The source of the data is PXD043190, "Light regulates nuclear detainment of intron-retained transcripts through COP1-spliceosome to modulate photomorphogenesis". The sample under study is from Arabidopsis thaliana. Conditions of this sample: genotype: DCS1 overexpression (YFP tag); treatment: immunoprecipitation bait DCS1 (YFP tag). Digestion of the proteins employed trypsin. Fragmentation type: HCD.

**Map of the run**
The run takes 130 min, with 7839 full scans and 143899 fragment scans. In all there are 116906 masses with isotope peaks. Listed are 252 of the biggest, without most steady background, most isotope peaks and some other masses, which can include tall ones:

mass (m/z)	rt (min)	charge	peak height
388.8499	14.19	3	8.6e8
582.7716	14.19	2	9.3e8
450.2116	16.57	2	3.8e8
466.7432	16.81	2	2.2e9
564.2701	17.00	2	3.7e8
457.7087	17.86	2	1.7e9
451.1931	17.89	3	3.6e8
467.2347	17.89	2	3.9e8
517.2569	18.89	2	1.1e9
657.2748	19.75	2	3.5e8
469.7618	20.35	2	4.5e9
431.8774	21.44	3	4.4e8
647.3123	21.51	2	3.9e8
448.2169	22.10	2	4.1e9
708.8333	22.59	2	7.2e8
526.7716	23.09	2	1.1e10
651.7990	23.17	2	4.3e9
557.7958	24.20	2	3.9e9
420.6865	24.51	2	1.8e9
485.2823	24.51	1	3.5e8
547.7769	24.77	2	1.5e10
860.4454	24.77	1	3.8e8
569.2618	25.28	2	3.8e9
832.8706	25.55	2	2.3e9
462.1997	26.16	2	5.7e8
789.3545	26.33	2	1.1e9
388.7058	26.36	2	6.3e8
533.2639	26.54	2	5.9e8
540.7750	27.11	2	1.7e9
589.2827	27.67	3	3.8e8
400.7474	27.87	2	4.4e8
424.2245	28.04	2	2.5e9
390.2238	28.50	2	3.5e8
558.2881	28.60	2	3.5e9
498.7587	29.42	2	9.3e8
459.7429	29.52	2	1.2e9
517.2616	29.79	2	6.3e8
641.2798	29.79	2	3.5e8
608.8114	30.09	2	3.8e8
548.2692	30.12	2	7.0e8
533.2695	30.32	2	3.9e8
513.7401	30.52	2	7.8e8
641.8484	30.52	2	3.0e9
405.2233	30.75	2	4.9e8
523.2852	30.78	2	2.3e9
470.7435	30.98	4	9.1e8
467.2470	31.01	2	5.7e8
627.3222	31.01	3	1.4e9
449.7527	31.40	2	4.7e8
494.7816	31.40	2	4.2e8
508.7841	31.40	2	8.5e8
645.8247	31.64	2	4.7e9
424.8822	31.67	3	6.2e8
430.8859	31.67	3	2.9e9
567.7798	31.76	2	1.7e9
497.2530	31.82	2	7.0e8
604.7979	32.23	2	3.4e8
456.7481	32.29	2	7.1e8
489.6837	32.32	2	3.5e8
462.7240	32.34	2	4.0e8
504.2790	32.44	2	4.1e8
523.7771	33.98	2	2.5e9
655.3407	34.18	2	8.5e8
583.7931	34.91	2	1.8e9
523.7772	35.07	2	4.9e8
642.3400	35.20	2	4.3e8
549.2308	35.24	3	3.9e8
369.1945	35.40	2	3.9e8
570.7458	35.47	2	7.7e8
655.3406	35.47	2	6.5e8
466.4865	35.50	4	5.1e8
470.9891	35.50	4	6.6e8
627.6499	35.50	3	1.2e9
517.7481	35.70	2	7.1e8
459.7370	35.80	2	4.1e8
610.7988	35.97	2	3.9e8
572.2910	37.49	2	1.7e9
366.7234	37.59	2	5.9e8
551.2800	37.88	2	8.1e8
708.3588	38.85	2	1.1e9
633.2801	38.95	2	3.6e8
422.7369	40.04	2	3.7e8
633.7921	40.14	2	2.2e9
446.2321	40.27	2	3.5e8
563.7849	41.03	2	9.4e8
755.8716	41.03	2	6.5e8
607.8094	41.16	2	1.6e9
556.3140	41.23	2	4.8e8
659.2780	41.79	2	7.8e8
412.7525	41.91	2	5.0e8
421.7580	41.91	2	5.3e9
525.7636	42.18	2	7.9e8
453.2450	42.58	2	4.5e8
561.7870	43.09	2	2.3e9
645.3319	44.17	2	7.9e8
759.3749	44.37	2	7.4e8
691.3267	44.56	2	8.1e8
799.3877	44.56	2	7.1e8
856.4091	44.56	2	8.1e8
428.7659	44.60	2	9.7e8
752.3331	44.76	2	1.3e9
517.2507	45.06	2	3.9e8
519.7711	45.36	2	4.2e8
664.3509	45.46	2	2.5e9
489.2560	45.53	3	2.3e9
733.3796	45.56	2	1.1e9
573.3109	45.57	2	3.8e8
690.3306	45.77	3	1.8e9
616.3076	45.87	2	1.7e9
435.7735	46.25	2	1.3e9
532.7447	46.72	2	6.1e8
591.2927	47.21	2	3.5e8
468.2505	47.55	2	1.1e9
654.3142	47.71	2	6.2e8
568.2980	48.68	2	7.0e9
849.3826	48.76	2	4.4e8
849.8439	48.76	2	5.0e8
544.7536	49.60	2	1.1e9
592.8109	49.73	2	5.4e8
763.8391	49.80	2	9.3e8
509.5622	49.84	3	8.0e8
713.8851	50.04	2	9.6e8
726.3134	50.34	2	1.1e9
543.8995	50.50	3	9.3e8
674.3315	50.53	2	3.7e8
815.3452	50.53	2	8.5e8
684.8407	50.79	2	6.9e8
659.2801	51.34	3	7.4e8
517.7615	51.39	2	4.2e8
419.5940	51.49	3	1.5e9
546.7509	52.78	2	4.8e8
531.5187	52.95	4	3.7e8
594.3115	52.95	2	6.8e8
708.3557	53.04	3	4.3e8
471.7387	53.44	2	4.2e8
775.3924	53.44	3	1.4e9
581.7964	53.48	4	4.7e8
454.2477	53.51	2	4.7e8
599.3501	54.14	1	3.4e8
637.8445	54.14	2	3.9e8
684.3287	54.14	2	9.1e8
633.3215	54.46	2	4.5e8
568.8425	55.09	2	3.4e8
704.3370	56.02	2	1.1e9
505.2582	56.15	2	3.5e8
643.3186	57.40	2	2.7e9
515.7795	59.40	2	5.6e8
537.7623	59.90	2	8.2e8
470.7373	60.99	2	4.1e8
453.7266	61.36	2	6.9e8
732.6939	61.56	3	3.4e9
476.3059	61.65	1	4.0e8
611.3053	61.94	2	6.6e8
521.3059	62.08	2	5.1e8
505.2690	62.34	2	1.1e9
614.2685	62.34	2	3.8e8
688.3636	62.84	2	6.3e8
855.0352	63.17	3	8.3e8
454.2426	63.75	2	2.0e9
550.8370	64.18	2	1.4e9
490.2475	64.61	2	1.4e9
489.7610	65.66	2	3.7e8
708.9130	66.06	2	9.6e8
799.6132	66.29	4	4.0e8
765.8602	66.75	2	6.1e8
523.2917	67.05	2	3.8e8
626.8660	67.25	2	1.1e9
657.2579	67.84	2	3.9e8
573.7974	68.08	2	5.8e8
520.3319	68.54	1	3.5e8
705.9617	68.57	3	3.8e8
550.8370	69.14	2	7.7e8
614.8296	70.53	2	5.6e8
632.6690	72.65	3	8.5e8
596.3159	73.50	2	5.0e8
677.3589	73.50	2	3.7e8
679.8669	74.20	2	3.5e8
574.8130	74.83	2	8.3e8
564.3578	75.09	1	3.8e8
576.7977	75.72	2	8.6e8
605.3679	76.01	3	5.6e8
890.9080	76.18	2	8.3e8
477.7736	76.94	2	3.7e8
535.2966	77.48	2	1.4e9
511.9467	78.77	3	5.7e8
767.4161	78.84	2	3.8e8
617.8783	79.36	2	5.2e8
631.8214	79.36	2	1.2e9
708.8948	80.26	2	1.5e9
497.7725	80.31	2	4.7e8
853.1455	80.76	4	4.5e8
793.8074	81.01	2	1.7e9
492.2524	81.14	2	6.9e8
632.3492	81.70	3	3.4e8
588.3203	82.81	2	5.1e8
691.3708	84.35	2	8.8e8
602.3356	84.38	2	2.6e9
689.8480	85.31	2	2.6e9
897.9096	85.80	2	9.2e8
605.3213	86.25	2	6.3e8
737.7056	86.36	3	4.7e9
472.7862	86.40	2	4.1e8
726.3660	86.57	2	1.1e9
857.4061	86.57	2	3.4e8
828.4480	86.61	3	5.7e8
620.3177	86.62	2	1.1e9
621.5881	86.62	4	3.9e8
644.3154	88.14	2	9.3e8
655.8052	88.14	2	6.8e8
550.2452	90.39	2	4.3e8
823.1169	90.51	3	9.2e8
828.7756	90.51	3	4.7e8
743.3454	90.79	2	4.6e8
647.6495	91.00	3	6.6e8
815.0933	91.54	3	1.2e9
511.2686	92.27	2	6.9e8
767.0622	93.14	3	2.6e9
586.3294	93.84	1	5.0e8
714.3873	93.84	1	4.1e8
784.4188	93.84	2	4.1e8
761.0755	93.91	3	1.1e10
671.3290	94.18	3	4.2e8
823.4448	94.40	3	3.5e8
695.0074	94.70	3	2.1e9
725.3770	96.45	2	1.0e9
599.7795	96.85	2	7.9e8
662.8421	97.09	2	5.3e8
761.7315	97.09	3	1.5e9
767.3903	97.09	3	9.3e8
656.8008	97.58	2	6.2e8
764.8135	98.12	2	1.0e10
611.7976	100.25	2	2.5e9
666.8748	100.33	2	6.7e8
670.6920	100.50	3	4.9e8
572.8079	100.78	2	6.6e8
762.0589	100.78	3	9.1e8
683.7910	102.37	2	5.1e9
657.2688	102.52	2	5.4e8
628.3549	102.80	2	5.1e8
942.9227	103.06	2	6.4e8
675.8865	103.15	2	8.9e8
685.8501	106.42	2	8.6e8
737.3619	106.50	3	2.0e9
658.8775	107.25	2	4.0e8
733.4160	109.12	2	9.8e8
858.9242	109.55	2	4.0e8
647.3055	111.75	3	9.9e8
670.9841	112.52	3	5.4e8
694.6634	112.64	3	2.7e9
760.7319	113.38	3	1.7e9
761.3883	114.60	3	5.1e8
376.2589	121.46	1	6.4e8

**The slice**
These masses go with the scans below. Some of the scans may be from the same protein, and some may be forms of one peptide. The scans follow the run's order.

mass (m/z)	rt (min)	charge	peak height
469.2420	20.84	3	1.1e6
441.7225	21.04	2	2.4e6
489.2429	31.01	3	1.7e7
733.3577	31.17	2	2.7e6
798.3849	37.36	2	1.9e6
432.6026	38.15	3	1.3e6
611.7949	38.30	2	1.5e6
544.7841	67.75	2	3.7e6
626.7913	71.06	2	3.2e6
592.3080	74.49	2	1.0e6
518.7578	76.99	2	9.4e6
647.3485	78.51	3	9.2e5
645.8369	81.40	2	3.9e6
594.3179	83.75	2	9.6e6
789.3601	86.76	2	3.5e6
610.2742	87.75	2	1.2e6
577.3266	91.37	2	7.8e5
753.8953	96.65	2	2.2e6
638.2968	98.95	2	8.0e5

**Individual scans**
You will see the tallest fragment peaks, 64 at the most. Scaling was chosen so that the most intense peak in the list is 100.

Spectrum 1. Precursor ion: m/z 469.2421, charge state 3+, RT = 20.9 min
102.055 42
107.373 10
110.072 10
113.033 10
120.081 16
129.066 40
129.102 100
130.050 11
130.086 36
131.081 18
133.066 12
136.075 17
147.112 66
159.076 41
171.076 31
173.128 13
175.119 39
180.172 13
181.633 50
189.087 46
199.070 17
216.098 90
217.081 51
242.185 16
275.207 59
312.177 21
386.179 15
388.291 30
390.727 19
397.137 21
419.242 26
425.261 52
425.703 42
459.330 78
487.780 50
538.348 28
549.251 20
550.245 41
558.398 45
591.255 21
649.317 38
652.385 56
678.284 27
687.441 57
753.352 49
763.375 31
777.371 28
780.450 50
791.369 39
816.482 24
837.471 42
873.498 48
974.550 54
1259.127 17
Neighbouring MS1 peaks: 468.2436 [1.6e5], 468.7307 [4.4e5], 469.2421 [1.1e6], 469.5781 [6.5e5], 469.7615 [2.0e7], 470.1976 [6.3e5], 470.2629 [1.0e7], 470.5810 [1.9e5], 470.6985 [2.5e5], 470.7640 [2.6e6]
Ion assignments: 147.112 = y(1), 275.207 = y(2), 388.291 = y(3), 459.330 = y(4), 558.398 = y(5), 687.441 = y(6), 816.482 = y(7), 873.498 = y(8), 974.550 = y(9), 487.780 = y(9)^2+, 216.098 = b(2), 129.102 = y(1)-18, 130.086 = y(1)-17, 199.070 = b(2)-17, 102.055 = imm E
Proposed peptides:
1) TNSETGEEVAIKK - 0.99
Protein: Mitogen-activated protein kinase 4 (MPK4, Q39024)

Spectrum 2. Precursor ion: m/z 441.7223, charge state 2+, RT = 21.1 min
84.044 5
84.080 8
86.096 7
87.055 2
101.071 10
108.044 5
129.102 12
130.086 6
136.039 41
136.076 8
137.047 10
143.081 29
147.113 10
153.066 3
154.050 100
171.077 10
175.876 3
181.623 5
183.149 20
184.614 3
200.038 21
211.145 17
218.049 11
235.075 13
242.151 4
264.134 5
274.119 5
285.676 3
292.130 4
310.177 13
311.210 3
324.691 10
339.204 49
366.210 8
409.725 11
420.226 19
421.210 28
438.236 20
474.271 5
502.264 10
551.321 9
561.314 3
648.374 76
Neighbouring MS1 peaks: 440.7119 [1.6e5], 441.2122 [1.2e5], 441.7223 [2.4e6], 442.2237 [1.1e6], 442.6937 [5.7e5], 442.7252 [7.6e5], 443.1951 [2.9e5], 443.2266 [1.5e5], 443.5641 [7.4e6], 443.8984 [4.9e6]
Ion assignments: 147.113 = y(1), 310.177 = y(2), 438.236 = y(3), 551.321 = y(4), 648.374 = y(5), 324.691 = y(5)^2+, 235.075 = b(2), 129.102 = y(1)-18, 130.086 = y(1)-17, 420.226 = y(3)-18, 421.210 = y(3)-17, 171.077 = b(2)-64, 409.725 = precursor-64^2+, 339.204 = int PIQ, 502.264 = int PIQY, 84.044 = imm Q-17, 84.080 = imm K-17, 86.096 = imm L/I, 101.071 = imm Q, 136.076 = imm Y
Proposed peptides:
1) SM[Oxidation]PIQYK - 0.99
Protein: Aminomethyltransferase, mitochondrial (GDCST, O65396)

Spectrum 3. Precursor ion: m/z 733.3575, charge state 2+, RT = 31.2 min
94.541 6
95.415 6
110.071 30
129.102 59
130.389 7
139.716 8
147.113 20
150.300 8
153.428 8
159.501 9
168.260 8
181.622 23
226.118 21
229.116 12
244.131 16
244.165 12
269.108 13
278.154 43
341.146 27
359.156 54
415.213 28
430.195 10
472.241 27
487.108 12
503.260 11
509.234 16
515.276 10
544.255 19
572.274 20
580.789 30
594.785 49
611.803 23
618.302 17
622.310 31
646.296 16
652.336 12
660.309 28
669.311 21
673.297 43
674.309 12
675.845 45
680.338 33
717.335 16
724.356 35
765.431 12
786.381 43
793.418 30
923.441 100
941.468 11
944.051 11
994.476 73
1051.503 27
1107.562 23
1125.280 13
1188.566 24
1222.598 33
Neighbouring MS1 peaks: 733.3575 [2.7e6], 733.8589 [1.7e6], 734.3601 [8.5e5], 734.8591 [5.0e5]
Ion assignments: 147.113 = y(1), 278.154 = y(2), 415.213 = y(3), 544.255 = y(4), 673.297 = y(5), 786.381 = y(6), 923.441 = y(7), 994.476 = y(8), 1107.562 = y(9), 1222.598 = y(10), 611.803 = y(10)^2+, 675.845 = y(11)^2+, 244.131 = b(2), 359.156 = b(3), 472.241 = b(4), 680.338 = b(6), 793.418 = b(7), 1051.503 = b(9), 1188.566 = b(10), 594.785 = b(10)^2+, 660.309 = b(11)^2+, 129.102 = y(1)-18, 226.118 = b(2)-18, 341.146 = b(3)-18, 765.431 = a(7), 724.356 = precursor-18^2+, 269.108 = int HM, 509.234 = int HIEE, 110.071 = imm H
Proposed peptides:
1) DKDLAHIEEHMK - 0.99
Protein: Aminomethyltransferase, mitochondrial (GDCST, O65396)

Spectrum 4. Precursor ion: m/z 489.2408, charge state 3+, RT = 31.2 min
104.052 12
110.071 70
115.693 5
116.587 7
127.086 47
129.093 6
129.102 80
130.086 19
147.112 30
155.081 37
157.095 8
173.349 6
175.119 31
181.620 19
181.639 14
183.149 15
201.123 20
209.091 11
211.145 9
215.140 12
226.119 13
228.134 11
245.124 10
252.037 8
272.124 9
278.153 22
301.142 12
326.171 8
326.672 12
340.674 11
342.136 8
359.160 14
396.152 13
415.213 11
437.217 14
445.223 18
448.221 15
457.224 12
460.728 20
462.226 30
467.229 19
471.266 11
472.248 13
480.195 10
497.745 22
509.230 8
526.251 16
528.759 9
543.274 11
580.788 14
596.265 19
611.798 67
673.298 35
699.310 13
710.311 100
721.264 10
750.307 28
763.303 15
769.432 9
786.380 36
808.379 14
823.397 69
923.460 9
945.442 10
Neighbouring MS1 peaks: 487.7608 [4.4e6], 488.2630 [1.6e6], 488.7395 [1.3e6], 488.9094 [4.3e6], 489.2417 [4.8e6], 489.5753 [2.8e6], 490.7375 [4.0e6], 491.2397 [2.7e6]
The same neutral mass as scan 3, at another charge and at about the same time. The peaks in common include that scan's b(3), b(4), y(1), y(2), y(3), y(5), y(6) and y(10)^2+.
Ion assignments: 147.112 = y(1), 278.153 = y(2), 415.213 = y(3), 673.298 = y(5), 786.380 = y(6), 462.226 = y(7)^2+, 497.745 = y(8)^2+, 611.798 = y(10)^2+, 359.160 = b(3), 472.248 = b(4), 543.274 = b(5), 340.674 = b(6)^2+, 526.251 = b(9)^2+, 129.102 = y(1)-18, 130.086 = y(1)-17, 226.119 = b(2)-18, 342.136 = b(3)-17, 396.152 = int EEH, 437.217 = int DLAH, 104.052 = imm M, 110.071 = imm H
Proposed peptides:
1) DKDLAHIEEHMK - 0.99
Protein: Aminomethyltransferase, mitochondrial (GDCST, O65396)

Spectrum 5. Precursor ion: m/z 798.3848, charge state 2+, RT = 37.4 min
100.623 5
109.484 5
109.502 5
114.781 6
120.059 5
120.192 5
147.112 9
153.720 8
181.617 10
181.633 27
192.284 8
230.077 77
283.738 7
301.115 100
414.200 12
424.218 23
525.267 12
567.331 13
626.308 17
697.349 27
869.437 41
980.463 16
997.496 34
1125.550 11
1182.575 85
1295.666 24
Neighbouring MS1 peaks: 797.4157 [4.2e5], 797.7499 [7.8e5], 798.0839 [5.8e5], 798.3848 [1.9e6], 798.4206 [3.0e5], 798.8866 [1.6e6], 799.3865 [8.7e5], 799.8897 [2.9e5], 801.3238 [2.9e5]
Ion assignments: 147.112 = y(1), 424.218 = y(4), 525.267 = y(5), 626.308 = y(6), 697.349 = y(7), 869.437 = y(9), 997.496 = y(10), 1125.550 = y(11), 1182.575 = y(12), 1295.666 = y(13), 230.077 = b(2), 301.115 = b(3), 414.200 = b(4), 980.463 = y(10)-17
Proposed peptides:
1) NDALGQQATATTGGYK - 0.99
Protein: Nicalin (At3g44330, A0A654FDL4)

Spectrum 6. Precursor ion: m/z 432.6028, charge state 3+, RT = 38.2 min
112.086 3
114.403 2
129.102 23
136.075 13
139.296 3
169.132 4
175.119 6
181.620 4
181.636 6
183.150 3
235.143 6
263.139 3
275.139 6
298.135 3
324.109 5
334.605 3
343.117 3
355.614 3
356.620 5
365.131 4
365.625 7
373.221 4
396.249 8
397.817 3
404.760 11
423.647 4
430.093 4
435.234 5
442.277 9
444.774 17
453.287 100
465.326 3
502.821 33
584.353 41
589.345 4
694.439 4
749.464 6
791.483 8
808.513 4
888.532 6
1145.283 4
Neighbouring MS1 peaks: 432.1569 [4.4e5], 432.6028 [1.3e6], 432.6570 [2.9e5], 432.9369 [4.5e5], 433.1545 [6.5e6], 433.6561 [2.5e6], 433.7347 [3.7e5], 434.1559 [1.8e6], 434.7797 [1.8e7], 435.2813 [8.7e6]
Ion assignments: 175.119 = y(1), 442.277 = y(4), 808.513 = y(7), 404.760 = y(7)^2+, 453.287 = y(8)^2+, 502.821 = y(9)^2+, 584.353 = y(10)^2+, 694.439 = y(6)-17, 791.483 = y(7)-17, 396.249 = y(7)-17^2+, 888.532 = y(8)-17, 444.774 = y(8)-17^2+, 275.139 = b(2)-17, 373.221 = b(3)-18, 235.143 = int YV-28, 263.139 = int YV, 112.086 = imm R-17, 136.075 = imm Y
Proposed peptides:
1) KYVPPLRPIGR - 0.85
2) KYVPPIRPIGR - 0.10
Protein: Mitogen-activated protein kinase 4 (MPK4, Q39024) (or a close relative)

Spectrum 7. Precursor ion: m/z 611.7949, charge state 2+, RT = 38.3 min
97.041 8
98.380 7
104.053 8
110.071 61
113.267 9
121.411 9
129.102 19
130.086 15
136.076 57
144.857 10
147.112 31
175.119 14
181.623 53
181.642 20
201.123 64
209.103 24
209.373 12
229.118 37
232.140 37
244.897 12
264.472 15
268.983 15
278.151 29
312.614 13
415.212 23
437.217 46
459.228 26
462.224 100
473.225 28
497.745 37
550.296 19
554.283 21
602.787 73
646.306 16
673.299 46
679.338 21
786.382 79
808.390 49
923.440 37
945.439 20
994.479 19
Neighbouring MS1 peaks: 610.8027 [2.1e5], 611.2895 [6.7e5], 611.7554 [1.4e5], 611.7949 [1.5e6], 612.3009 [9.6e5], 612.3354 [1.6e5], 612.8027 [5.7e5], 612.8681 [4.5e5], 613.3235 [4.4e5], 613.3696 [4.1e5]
Compared with scan 3, the neutral mass is about 243.13 Da lighter. Shared peaks include that scan's y(1), y(2), y(3), y(5), y(6), y(7) and y(8). Moved by the same mass: that scan's b(4) to 229.118 (b(2) here), b(6) to 437.217 (b(4) here), b(7) to 550.296 (b(5) here), b(9) to 808.390 (b(7) here), b(10) to 945.439 (b(8) here).
Ion assignments: 147.112 = y(1), 278.151 = y(2), 415.212 = y(3), 673.299 = y(5), 786.382 = y(6), 923.440 = y(7), 462.224 = y(7)^2+, 994.479 = y(8), 497.745 = y(8)^2+, 554.283 = y(9)^2+, 229.118 = b(2), 437.217 = b(4), 550.296 = b(5), 679.338 = b(6), 808.390 = b(7), 945.439 = b(8), 473.225 = b(8)^2+, 129.102 = y(1)-18, 130.086 = y(1)-17, 201.123 = a(2), 602.787 = precursor-18^2+, 209.103 = int AH, 104.053 = imm M, 110.071 = imm H
Proposed peptides:
1) DLAHIEEHMK - 0.99
Protein: Aminomethyltransferase, mitochondrial (GDCST, O65396)

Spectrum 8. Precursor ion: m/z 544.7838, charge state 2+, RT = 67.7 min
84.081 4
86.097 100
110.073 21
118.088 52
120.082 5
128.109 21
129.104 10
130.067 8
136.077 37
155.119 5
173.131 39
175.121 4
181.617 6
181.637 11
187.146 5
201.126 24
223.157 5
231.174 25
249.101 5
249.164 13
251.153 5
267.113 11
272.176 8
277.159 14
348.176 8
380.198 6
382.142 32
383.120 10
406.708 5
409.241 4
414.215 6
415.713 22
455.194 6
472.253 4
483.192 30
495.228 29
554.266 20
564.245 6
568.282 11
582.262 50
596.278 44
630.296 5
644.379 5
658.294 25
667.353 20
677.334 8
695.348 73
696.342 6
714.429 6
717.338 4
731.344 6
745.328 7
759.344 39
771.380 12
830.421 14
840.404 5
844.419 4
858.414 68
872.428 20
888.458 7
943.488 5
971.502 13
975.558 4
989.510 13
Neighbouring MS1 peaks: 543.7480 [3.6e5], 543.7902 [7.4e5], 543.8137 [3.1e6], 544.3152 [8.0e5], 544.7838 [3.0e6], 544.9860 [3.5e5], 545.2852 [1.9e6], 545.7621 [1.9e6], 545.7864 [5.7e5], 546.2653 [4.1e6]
Ion assignments: 118.088 = y(1), 231.174 = y(2), 644.379 = y(5), 888.458 = y(7), 989.510 = y(8), 201.126 = b(2), 582.262 = b(5), 695.348 = b(6), 348.176 = b(6)^2+, 858.414 = b(7), 971.502 = b(8), 564.245 = b(5)-18, 677.334 = b(6)-18, 840.404 = b(7)-18, 173.131 = a(2), 554.266 = a(5), 667.353 = a(6), 830.421 = a(7), 223.157 = int HI-28, 249.101 = int EH-18, 249.164 = int IY-28, 251.153 = int HI, 267.113 = int EH, 277.159 = int IY, 380.198 = int EHI, 382.142 = int DEH, 483.192 = int TDEH, 495.228 = int DEHI, 86.097 = imm L/I, 110.073 = imm H, 136.077 = imm Y
Proposed peptides:
1) VTDEHIYLV - 0.99
Protein: Aminomethyltransferase, mitochondrial (GDCST, O65396)

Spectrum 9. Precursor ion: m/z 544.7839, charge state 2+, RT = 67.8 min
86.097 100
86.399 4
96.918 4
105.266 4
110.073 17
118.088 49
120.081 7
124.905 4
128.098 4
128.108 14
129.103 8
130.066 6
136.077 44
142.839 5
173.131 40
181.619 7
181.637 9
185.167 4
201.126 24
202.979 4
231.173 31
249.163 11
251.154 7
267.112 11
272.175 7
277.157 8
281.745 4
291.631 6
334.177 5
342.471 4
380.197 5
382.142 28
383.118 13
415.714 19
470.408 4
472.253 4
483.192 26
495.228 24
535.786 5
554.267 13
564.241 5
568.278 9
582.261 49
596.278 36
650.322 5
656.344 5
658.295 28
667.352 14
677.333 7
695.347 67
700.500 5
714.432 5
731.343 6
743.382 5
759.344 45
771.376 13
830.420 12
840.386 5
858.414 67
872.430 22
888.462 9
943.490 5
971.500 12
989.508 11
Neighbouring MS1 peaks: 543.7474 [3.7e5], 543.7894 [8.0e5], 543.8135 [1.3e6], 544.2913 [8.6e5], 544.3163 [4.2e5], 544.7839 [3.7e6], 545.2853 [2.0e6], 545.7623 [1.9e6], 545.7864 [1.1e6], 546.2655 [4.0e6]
Same precursor as scan 8 and at about the same time. The peaks in common include that scan's b(5), b(6), b(7), b(8), y(1), y(2), y(7) and y(8).
Ion assignments: 118.088 = y(1), 231.173 = y(2), 888.462 = y(7), 989.508 = y(8), 201.126 = b(2), 582.261 = b(5), 291.631 = b(5)^2+, 695.347 = b(6), 858.414 = b(7), 971.500 = b(8), 677.333 = b(6)-18, 173.131 = a(2), 554.267 = a(5), 667.352 = a(6), 830.420 = a(7), 535.786 = precursor-18^2+, 249.163 = int IY-28, 251.154 = int HI, 267.112 = int EH, 277.157 = int IY, 380.197 = int EHI, 382.142 = int DEH, 483.192 = int TDEH, 495.228 = int DEHI, 86.097 = imm L/I, 110.073 = imm H, 136.077 = imm Y
Proposed peptides:
1) VTDEHIYLV - 0.98
Protein: Aminomethyltransferase, mitochondrial (GDCST, O65396)

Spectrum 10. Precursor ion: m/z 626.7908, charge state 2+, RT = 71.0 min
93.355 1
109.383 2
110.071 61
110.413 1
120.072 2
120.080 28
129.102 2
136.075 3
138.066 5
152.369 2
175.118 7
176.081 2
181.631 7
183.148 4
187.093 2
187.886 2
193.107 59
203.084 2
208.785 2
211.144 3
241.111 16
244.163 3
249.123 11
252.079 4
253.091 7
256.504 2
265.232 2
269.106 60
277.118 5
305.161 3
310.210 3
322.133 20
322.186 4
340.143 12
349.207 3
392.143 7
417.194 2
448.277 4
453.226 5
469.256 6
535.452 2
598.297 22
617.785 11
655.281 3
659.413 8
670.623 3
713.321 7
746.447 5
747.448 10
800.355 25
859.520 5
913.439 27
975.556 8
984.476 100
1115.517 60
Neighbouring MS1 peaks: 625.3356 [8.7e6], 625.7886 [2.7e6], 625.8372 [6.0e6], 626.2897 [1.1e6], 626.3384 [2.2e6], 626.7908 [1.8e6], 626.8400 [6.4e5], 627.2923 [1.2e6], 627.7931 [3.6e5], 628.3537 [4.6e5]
Ion assignments: no ion series assigned
Proposed peptides: no reliable match

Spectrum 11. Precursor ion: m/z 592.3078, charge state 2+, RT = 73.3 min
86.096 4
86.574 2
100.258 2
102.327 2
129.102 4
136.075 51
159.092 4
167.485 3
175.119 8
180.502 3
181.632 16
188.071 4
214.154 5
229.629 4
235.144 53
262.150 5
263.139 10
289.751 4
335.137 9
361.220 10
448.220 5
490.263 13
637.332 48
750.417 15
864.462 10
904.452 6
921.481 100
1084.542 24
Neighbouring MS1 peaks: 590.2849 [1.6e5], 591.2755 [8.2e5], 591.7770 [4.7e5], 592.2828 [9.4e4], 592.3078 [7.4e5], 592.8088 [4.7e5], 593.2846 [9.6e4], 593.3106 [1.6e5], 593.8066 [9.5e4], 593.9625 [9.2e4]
Ion assignments: 175.119 = y(1), 262.150 = y(2), 361.220 = y(3), 490.263 = y(4), 637.332 = y(5), 750.417 = y(6), 864.462 = y(7), 921.481 = y(8), 1084.542 = y(9), 263.139 = b(2), 904.452 = b(8)-18, 235.144 = a(2), 335.137 = int YGN, 448.220 = int YGNL, 86.096 = imm L/I, 136.075 = imm Y
Proposed peptides:
1) VYGNLFEVSR - 0.99
Protein: Mitogen-activated protein kinase 4 (MPK4, Q39024)

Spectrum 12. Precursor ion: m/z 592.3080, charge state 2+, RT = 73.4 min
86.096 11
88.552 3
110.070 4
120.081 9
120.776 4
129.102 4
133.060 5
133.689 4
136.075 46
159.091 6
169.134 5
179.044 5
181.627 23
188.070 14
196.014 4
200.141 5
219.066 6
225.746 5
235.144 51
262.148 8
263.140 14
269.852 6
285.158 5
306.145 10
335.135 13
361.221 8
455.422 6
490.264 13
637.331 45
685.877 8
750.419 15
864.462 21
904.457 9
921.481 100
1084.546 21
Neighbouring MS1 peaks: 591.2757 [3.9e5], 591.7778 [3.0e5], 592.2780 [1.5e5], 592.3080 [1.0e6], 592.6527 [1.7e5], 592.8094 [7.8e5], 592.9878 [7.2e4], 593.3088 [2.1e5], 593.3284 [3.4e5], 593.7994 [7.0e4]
Same precursor as scan 11 and at about the same time. Shared peaks include scan 11's y(2), y(3), y(4), y(5), y(6), y(7), y(8) and y(9).
Ion assignments: 262.148 = y(2), 361.221 = y(3), 490.264 = y(4), 637.331 = y(5), 750.419 = y(6), 864.462 = y(7), 921.481 = y(8), 1084.546 = y(9), 263.140 = b(2), 904.457 = b(8)-18, 235.144 = a(2), 285.158 = int GNL, 335.135 = int YGN, 86.096 = imm L/I, 120.081 = imm F, 136.075 = imm Y
Proposed peptides:
1) VYGNLFEVSR - 0.99
Protein: Mitogen-activated protein kinase 4 (MPK4, Q39024)

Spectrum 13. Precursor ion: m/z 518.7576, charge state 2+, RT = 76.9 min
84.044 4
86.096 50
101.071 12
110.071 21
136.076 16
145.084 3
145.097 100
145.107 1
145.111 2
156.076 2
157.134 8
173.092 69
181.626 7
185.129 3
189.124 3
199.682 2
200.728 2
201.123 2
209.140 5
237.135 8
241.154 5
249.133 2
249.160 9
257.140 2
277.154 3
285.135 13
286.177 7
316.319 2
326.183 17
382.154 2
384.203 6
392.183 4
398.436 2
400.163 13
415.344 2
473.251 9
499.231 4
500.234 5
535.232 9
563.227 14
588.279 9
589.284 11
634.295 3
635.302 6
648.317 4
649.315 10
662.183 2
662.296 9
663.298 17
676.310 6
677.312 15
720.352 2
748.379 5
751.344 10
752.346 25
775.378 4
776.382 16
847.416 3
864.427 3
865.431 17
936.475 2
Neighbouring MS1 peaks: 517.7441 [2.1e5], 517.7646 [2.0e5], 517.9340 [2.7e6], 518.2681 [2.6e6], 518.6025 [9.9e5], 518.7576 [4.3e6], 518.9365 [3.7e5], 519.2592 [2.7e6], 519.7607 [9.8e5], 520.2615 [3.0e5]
Ion assignments: 189.124 = y(2), 326.183 = y(3), 473.251 = y(4), 588.279 = y(5), 751.344 = y(6), 864.427 = y(7), 173.092 = b(2), 286.177 = b(3), 145.097 = a(2), 157.134 = int AL-28, 185.129 = int AL, 209.140 = int HV-28, 237.135 = int HV, 249.160 = int LY-28, 257.140 = int FH-28, 277.154 = int LY, 285.135 = int FH, 384.203 = int FHV, 392.183 = int LYD, 400.163 = int DFH, 499.231 = int DFHV, 563.227 = int YDFH, 86.096 = imm L/I, 110.071 = imm H, 136.076 = imm Y
Proposed peptides:
1) TALYDFHVA - 0.99
Protein: Aminomethyltransferase, mitochondrial (GDCST, O65396)

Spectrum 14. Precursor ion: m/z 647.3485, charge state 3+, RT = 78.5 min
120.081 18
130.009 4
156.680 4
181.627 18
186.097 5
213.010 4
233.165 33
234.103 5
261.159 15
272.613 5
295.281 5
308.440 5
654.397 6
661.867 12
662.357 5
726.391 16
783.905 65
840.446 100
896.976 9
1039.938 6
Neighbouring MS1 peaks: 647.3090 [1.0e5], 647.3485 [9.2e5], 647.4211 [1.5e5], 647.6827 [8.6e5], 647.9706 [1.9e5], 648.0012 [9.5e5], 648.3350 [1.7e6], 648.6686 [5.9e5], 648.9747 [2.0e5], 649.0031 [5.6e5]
Ion assignments: 654.397 = y(6), 661.867 = y(12)^2+, 726.391 = y(13)^2+, 783.905 = y(14)^2+, 840.446 = y(15)^2+, 896.976 = y(16)^2+, 261.159 = b(2), 233.165 = a(2), 120.081 = imm F
Proposed peptides:
1) FLIDENNLGNRPIPTAR - 0.90
Protein: ARM repeat superfamily protein (At5g27970, F4K5S0)

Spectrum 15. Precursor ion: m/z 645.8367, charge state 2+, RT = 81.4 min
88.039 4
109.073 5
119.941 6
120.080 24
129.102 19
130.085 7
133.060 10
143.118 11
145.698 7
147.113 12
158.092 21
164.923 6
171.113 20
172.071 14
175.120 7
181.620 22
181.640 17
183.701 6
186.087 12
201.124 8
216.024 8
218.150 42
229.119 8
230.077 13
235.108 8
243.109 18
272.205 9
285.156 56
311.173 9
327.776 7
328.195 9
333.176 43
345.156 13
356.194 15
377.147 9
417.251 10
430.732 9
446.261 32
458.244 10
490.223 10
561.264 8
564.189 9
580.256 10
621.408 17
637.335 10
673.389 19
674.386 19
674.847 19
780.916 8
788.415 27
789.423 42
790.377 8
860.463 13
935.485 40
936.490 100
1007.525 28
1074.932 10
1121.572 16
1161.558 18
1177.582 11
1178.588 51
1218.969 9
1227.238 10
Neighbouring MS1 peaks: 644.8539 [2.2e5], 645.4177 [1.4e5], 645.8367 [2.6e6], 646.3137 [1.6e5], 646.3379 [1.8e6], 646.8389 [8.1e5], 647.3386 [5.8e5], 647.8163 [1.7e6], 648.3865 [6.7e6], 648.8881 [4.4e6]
Ion assignments: 147.113 = y(1), 218.150 = y(2), 333.176 = y(3), 446.261 = y(4), 673.389 = y(6), 788.415 = y(7), 935.485 = y(8), 1177.582 = y(11), 171.113 = b(2), 285.156 = b(3), 356.194 = b(4), 129.102 = y(1)-18, 130.085 = y(1)-17, 201.124 = y(2)-17, 328.195 = y(6)-18^2+, 143.118 = a(2), 243.109 = int GNA, 377.147 = int FDN, 88.039 = imm D, 120.080 = imm F
Proposed peptides:
1) IGNAFDNIIDAK - 0.99
Protein: Mitogen-activated protein kinase 4 (MPK4, Q39024) (or a close relative)

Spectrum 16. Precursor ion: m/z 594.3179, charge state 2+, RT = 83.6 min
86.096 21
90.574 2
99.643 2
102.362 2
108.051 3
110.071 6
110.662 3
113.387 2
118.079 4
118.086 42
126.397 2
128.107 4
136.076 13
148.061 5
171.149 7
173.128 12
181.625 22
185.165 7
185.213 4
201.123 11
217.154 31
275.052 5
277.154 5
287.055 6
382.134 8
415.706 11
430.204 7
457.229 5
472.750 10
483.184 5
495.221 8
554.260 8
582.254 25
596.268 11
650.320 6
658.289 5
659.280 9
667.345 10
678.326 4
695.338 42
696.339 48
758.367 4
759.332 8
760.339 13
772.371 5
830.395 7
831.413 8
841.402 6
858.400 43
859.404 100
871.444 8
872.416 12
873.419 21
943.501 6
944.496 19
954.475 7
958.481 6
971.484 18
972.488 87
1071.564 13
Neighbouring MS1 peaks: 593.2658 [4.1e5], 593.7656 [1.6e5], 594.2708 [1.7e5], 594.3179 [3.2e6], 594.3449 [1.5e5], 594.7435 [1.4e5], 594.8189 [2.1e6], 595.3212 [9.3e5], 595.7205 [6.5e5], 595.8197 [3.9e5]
Against scan 9, the neutral mass is about 99.07 Da heavier. Recurring here: that scan's b(2), b(5), b(6), b(7), b(8) and y(1).
Ion assignments: 118.086 = y(1), 217.154 = y(2), 201.123 = b(2), 582.254 = b(5), 695.338 = b(6), 858.400 = b(7), 971.484 = b(8), 173.128 = a(2), 554.260 = a(5), 667.345 = a(6), 382.134 = int DEH, 483.184 = int TDEH, 495.221 = int DEHI, 86.096 = imm L/I, 110.071 = imm H, 136.076 = imm Y
Proposed peptides:
1) VTDEHIYLVV - 0.99
Protein: Aminomethyltransferase, mitochondrial (GDCST, O65396)

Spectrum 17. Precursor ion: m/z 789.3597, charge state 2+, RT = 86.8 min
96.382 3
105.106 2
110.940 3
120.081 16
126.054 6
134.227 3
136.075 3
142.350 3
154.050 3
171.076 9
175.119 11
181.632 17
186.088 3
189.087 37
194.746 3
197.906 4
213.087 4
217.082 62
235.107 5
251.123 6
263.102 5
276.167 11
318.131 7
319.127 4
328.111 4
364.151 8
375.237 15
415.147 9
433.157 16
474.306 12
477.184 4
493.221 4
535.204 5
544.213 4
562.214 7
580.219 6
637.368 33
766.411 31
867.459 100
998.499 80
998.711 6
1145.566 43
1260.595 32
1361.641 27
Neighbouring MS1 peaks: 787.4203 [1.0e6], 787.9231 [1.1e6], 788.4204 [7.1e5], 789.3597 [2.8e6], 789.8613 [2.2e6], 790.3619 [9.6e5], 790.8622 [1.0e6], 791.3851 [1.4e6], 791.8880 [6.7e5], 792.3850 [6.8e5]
Ion assignments: 175.119 = y(1), 276.167 = y(2), 375.237 = y(3), 474.306 = y(4), 637.368 = y(5), 766.411 = y(6), 867.459 = y(7), 998.499 = y(8), 1145.566 = y(9), 1260.595 = y(10), 1361.641 = y(11), 217.082 = b(2), 318.131 = b(3), 433.157 = b(4), 415.147 = b(4)-18, 562.214 = b(5)-18, 189.087 = a(2), 235.107 = int DF-28, 263.102 = int DF, 364.151 = int TDF, 120.081 = imm F, 136.075 = imm Y
Proposed peptides:
1) SETDFMTEYVVTR - 0.99
Protein: Mitogen-activated protein kinase 4 (MPK4, Q39024) (or a close relative)

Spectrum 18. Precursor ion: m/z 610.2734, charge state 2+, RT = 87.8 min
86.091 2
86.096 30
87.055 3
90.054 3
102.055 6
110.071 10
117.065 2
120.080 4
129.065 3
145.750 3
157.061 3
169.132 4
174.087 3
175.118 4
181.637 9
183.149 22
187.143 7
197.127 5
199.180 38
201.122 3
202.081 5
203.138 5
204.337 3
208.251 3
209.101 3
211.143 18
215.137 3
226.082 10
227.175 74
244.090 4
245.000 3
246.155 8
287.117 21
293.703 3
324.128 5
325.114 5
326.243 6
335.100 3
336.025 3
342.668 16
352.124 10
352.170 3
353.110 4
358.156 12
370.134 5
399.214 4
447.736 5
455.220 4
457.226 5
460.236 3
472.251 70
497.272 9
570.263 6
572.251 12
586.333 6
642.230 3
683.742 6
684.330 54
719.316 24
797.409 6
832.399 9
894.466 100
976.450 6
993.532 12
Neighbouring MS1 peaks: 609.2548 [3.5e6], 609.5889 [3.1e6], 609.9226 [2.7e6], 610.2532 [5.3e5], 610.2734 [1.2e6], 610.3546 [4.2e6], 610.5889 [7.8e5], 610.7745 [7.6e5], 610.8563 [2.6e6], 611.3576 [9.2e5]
Ion assignments: 287.117 = y(2), 358.156 = y(3), 457.226 = y(4), 572.251 = y(5), 719.316 = y(6), 832.399 = y(7), 976.450 = y(9), 244.090 = b(2), 226.082 = b(2)-18, 370.134 = b(4)-18, 102.055 = a(1), 86.096 = imm L/I, 87.055 = imm N, 110.071 = imm H, 120.080 = imm F
Proposed peptides:
1) ENGSLFDVAHM - 0.99
Protein: Aminomethyltransferase, mitochondrial (GDCST, O65396)

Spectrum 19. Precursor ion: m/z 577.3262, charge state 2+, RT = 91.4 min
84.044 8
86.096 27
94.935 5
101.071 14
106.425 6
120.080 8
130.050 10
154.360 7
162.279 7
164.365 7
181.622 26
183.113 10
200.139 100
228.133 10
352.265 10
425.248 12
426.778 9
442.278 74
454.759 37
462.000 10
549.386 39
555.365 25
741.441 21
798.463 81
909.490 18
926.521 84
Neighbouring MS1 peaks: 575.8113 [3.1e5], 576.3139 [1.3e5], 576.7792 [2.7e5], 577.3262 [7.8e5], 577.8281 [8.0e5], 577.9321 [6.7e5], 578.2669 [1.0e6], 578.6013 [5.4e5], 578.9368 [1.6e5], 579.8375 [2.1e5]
Ion assignments: 442.278 = y(4), 555.365 = y(5), 741.441 = y(6), 798.463 = y(7), 926.521 = y(8), 228.133 = b(2), 425.248 = y(4)-17, 909.490 = y(8)-17, 200.139 = a(2), 84.044 = imm Q-17, 86.096 = imm L/I, 101.071 = imm Q
Proposed peptides:
1) NIQGWLPGLR - 0.99
Protein: Nicalin (At3g44330, A0A654FDL4)

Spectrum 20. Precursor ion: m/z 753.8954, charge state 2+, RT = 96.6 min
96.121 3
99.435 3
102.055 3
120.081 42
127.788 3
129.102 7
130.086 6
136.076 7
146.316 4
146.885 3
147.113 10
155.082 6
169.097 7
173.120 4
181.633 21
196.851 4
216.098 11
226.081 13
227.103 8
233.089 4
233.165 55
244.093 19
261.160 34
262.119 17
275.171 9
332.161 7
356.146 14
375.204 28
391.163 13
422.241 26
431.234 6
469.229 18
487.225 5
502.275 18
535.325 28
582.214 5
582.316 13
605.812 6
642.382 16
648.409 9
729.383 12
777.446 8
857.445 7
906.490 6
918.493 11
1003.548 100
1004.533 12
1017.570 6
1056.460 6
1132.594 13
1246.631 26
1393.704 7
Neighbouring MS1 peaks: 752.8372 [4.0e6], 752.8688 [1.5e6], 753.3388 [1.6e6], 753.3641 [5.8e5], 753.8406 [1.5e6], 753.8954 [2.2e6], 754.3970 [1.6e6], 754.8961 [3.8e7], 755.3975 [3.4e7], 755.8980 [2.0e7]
Ion assignments: 147.113 = y(1), 275.171 = y(2), 422.241 = y(3), 535.325 = y(4), 648.409 = y(5), 777.446 = y(6), 906.490 = y(7), 1003.548 = y(8), 502.275 = y(8)^2+, 1132.594 = y(9), 1246.631 = y(10), 1393.704 = y(11), 261.160 = b(2), 375.204 = b(3), 129.102 = y(1)-18, 130.086 = y(1)-17, 487.225 = b(4)-17, 233.165 = a(2), 216.098 = int NE-28, 226.081 = int NE-18, 227.103 = int EP, 244.093 = int NE, 262.119 = int FN, 356.146 = int EPE, 391.163 = int FNE, 469.229 = int PEEI, 582.316 = int PEEIL, 729.383 = int PEEILF, 102.055 = imm E, 120.081 = imm F
Proposed peptides:
1) IFNEPEEILFQK - 0.99
Protein: Gamma-glutamyl hydrolase 2 (GGH2, O65355)

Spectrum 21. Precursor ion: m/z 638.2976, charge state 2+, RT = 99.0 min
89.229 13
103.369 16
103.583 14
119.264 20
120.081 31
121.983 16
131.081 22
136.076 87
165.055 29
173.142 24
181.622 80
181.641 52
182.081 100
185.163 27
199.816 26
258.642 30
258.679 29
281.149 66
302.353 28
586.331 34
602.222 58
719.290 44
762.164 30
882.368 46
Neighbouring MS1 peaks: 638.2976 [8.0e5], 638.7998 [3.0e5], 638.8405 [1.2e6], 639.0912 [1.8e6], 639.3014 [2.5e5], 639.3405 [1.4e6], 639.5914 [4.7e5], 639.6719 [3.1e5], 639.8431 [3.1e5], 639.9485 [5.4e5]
Ion assignments: 182.081 = y(1), 281.149 = y(2), 719.290 = b(6), 882.368 = b(7), 602.222 = b(5)-18, 120.081 = imm F, 136.076 = imm Y
Proposed peptides:
1) ENFNDVYIVY - 0.90
Protein: Mitogen-activated protein kinase 4 (MPK4, Q39024)

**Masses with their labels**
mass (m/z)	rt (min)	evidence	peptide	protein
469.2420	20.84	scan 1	TNSETGEEVAIKK	MPK4
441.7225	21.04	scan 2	SM[Oxidation]PIQYK	GDCST
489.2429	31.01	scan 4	DKDLAHIEEHMK	GDCST
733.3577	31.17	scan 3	DKDLAHIEEHMK	GDCST
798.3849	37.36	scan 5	NDALGQQATATTGGYK	Nicalin (A0A654FDL4)
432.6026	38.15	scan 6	KYVPPLRPIGR	MPK4 (or a close relative)
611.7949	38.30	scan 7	DLAHIEEHMK	GDCST
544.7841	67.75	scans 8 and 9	VTDEHIYLV	GDCST
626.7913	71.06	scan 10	unknown	-
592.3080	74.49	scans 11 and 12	VYGNLFEVSR	MPK4
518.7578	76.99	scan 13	TALYDFHVA	GDCST
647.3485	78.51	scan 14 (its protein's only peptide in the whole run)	FLIDENNLGNRPIPTAR	ARM repeat superfamily protein (F4K5S0) (rests on one peptide)
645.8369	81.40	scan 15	IGNAFDNIIDAK	MPK4 (or a close relative)
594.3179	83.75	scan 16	VTDEHIYLVV	GDCST
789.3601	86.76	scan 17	SETDFMTEYVVTR	MPK4 (or a close relative)
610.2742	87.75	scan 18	ENGSLFDVAHM	GDCST
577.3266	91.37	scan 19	NIQGWLPGLR	Nicalin (A0A654FDL4)
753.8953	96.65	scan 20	IFNEPEEILFQK	GGH2
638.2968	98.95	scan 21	ENFNDVYIVY	MPK4

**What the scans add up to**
- Scans 1, 6, 11, 12, 15, 17 and 21: 6 peptides of Mitogen-activated protein kinase 4 (MPK4, Q39024). These scans cover residues 31-51, 61-85, 115-124 and 195-207 of its 376 residues. 3 of the peptides could also come from a close relative.
- Scans 2, 3, 4, 7, 8, 9, 13, 16 and 18: 7 peptides of Aminomethyltransferase, mitochondrial (GDCST, O65396). These scans cover residues 39-47, 59-65, 77-87, 138-147 and 153-164 of its 408 residues.
- Scans 5 and 19: 2 peptides of Nicalin (At3g44330, A0A654FDL4). These scans cover residues 173-188 and 206-215 of its 565 residues.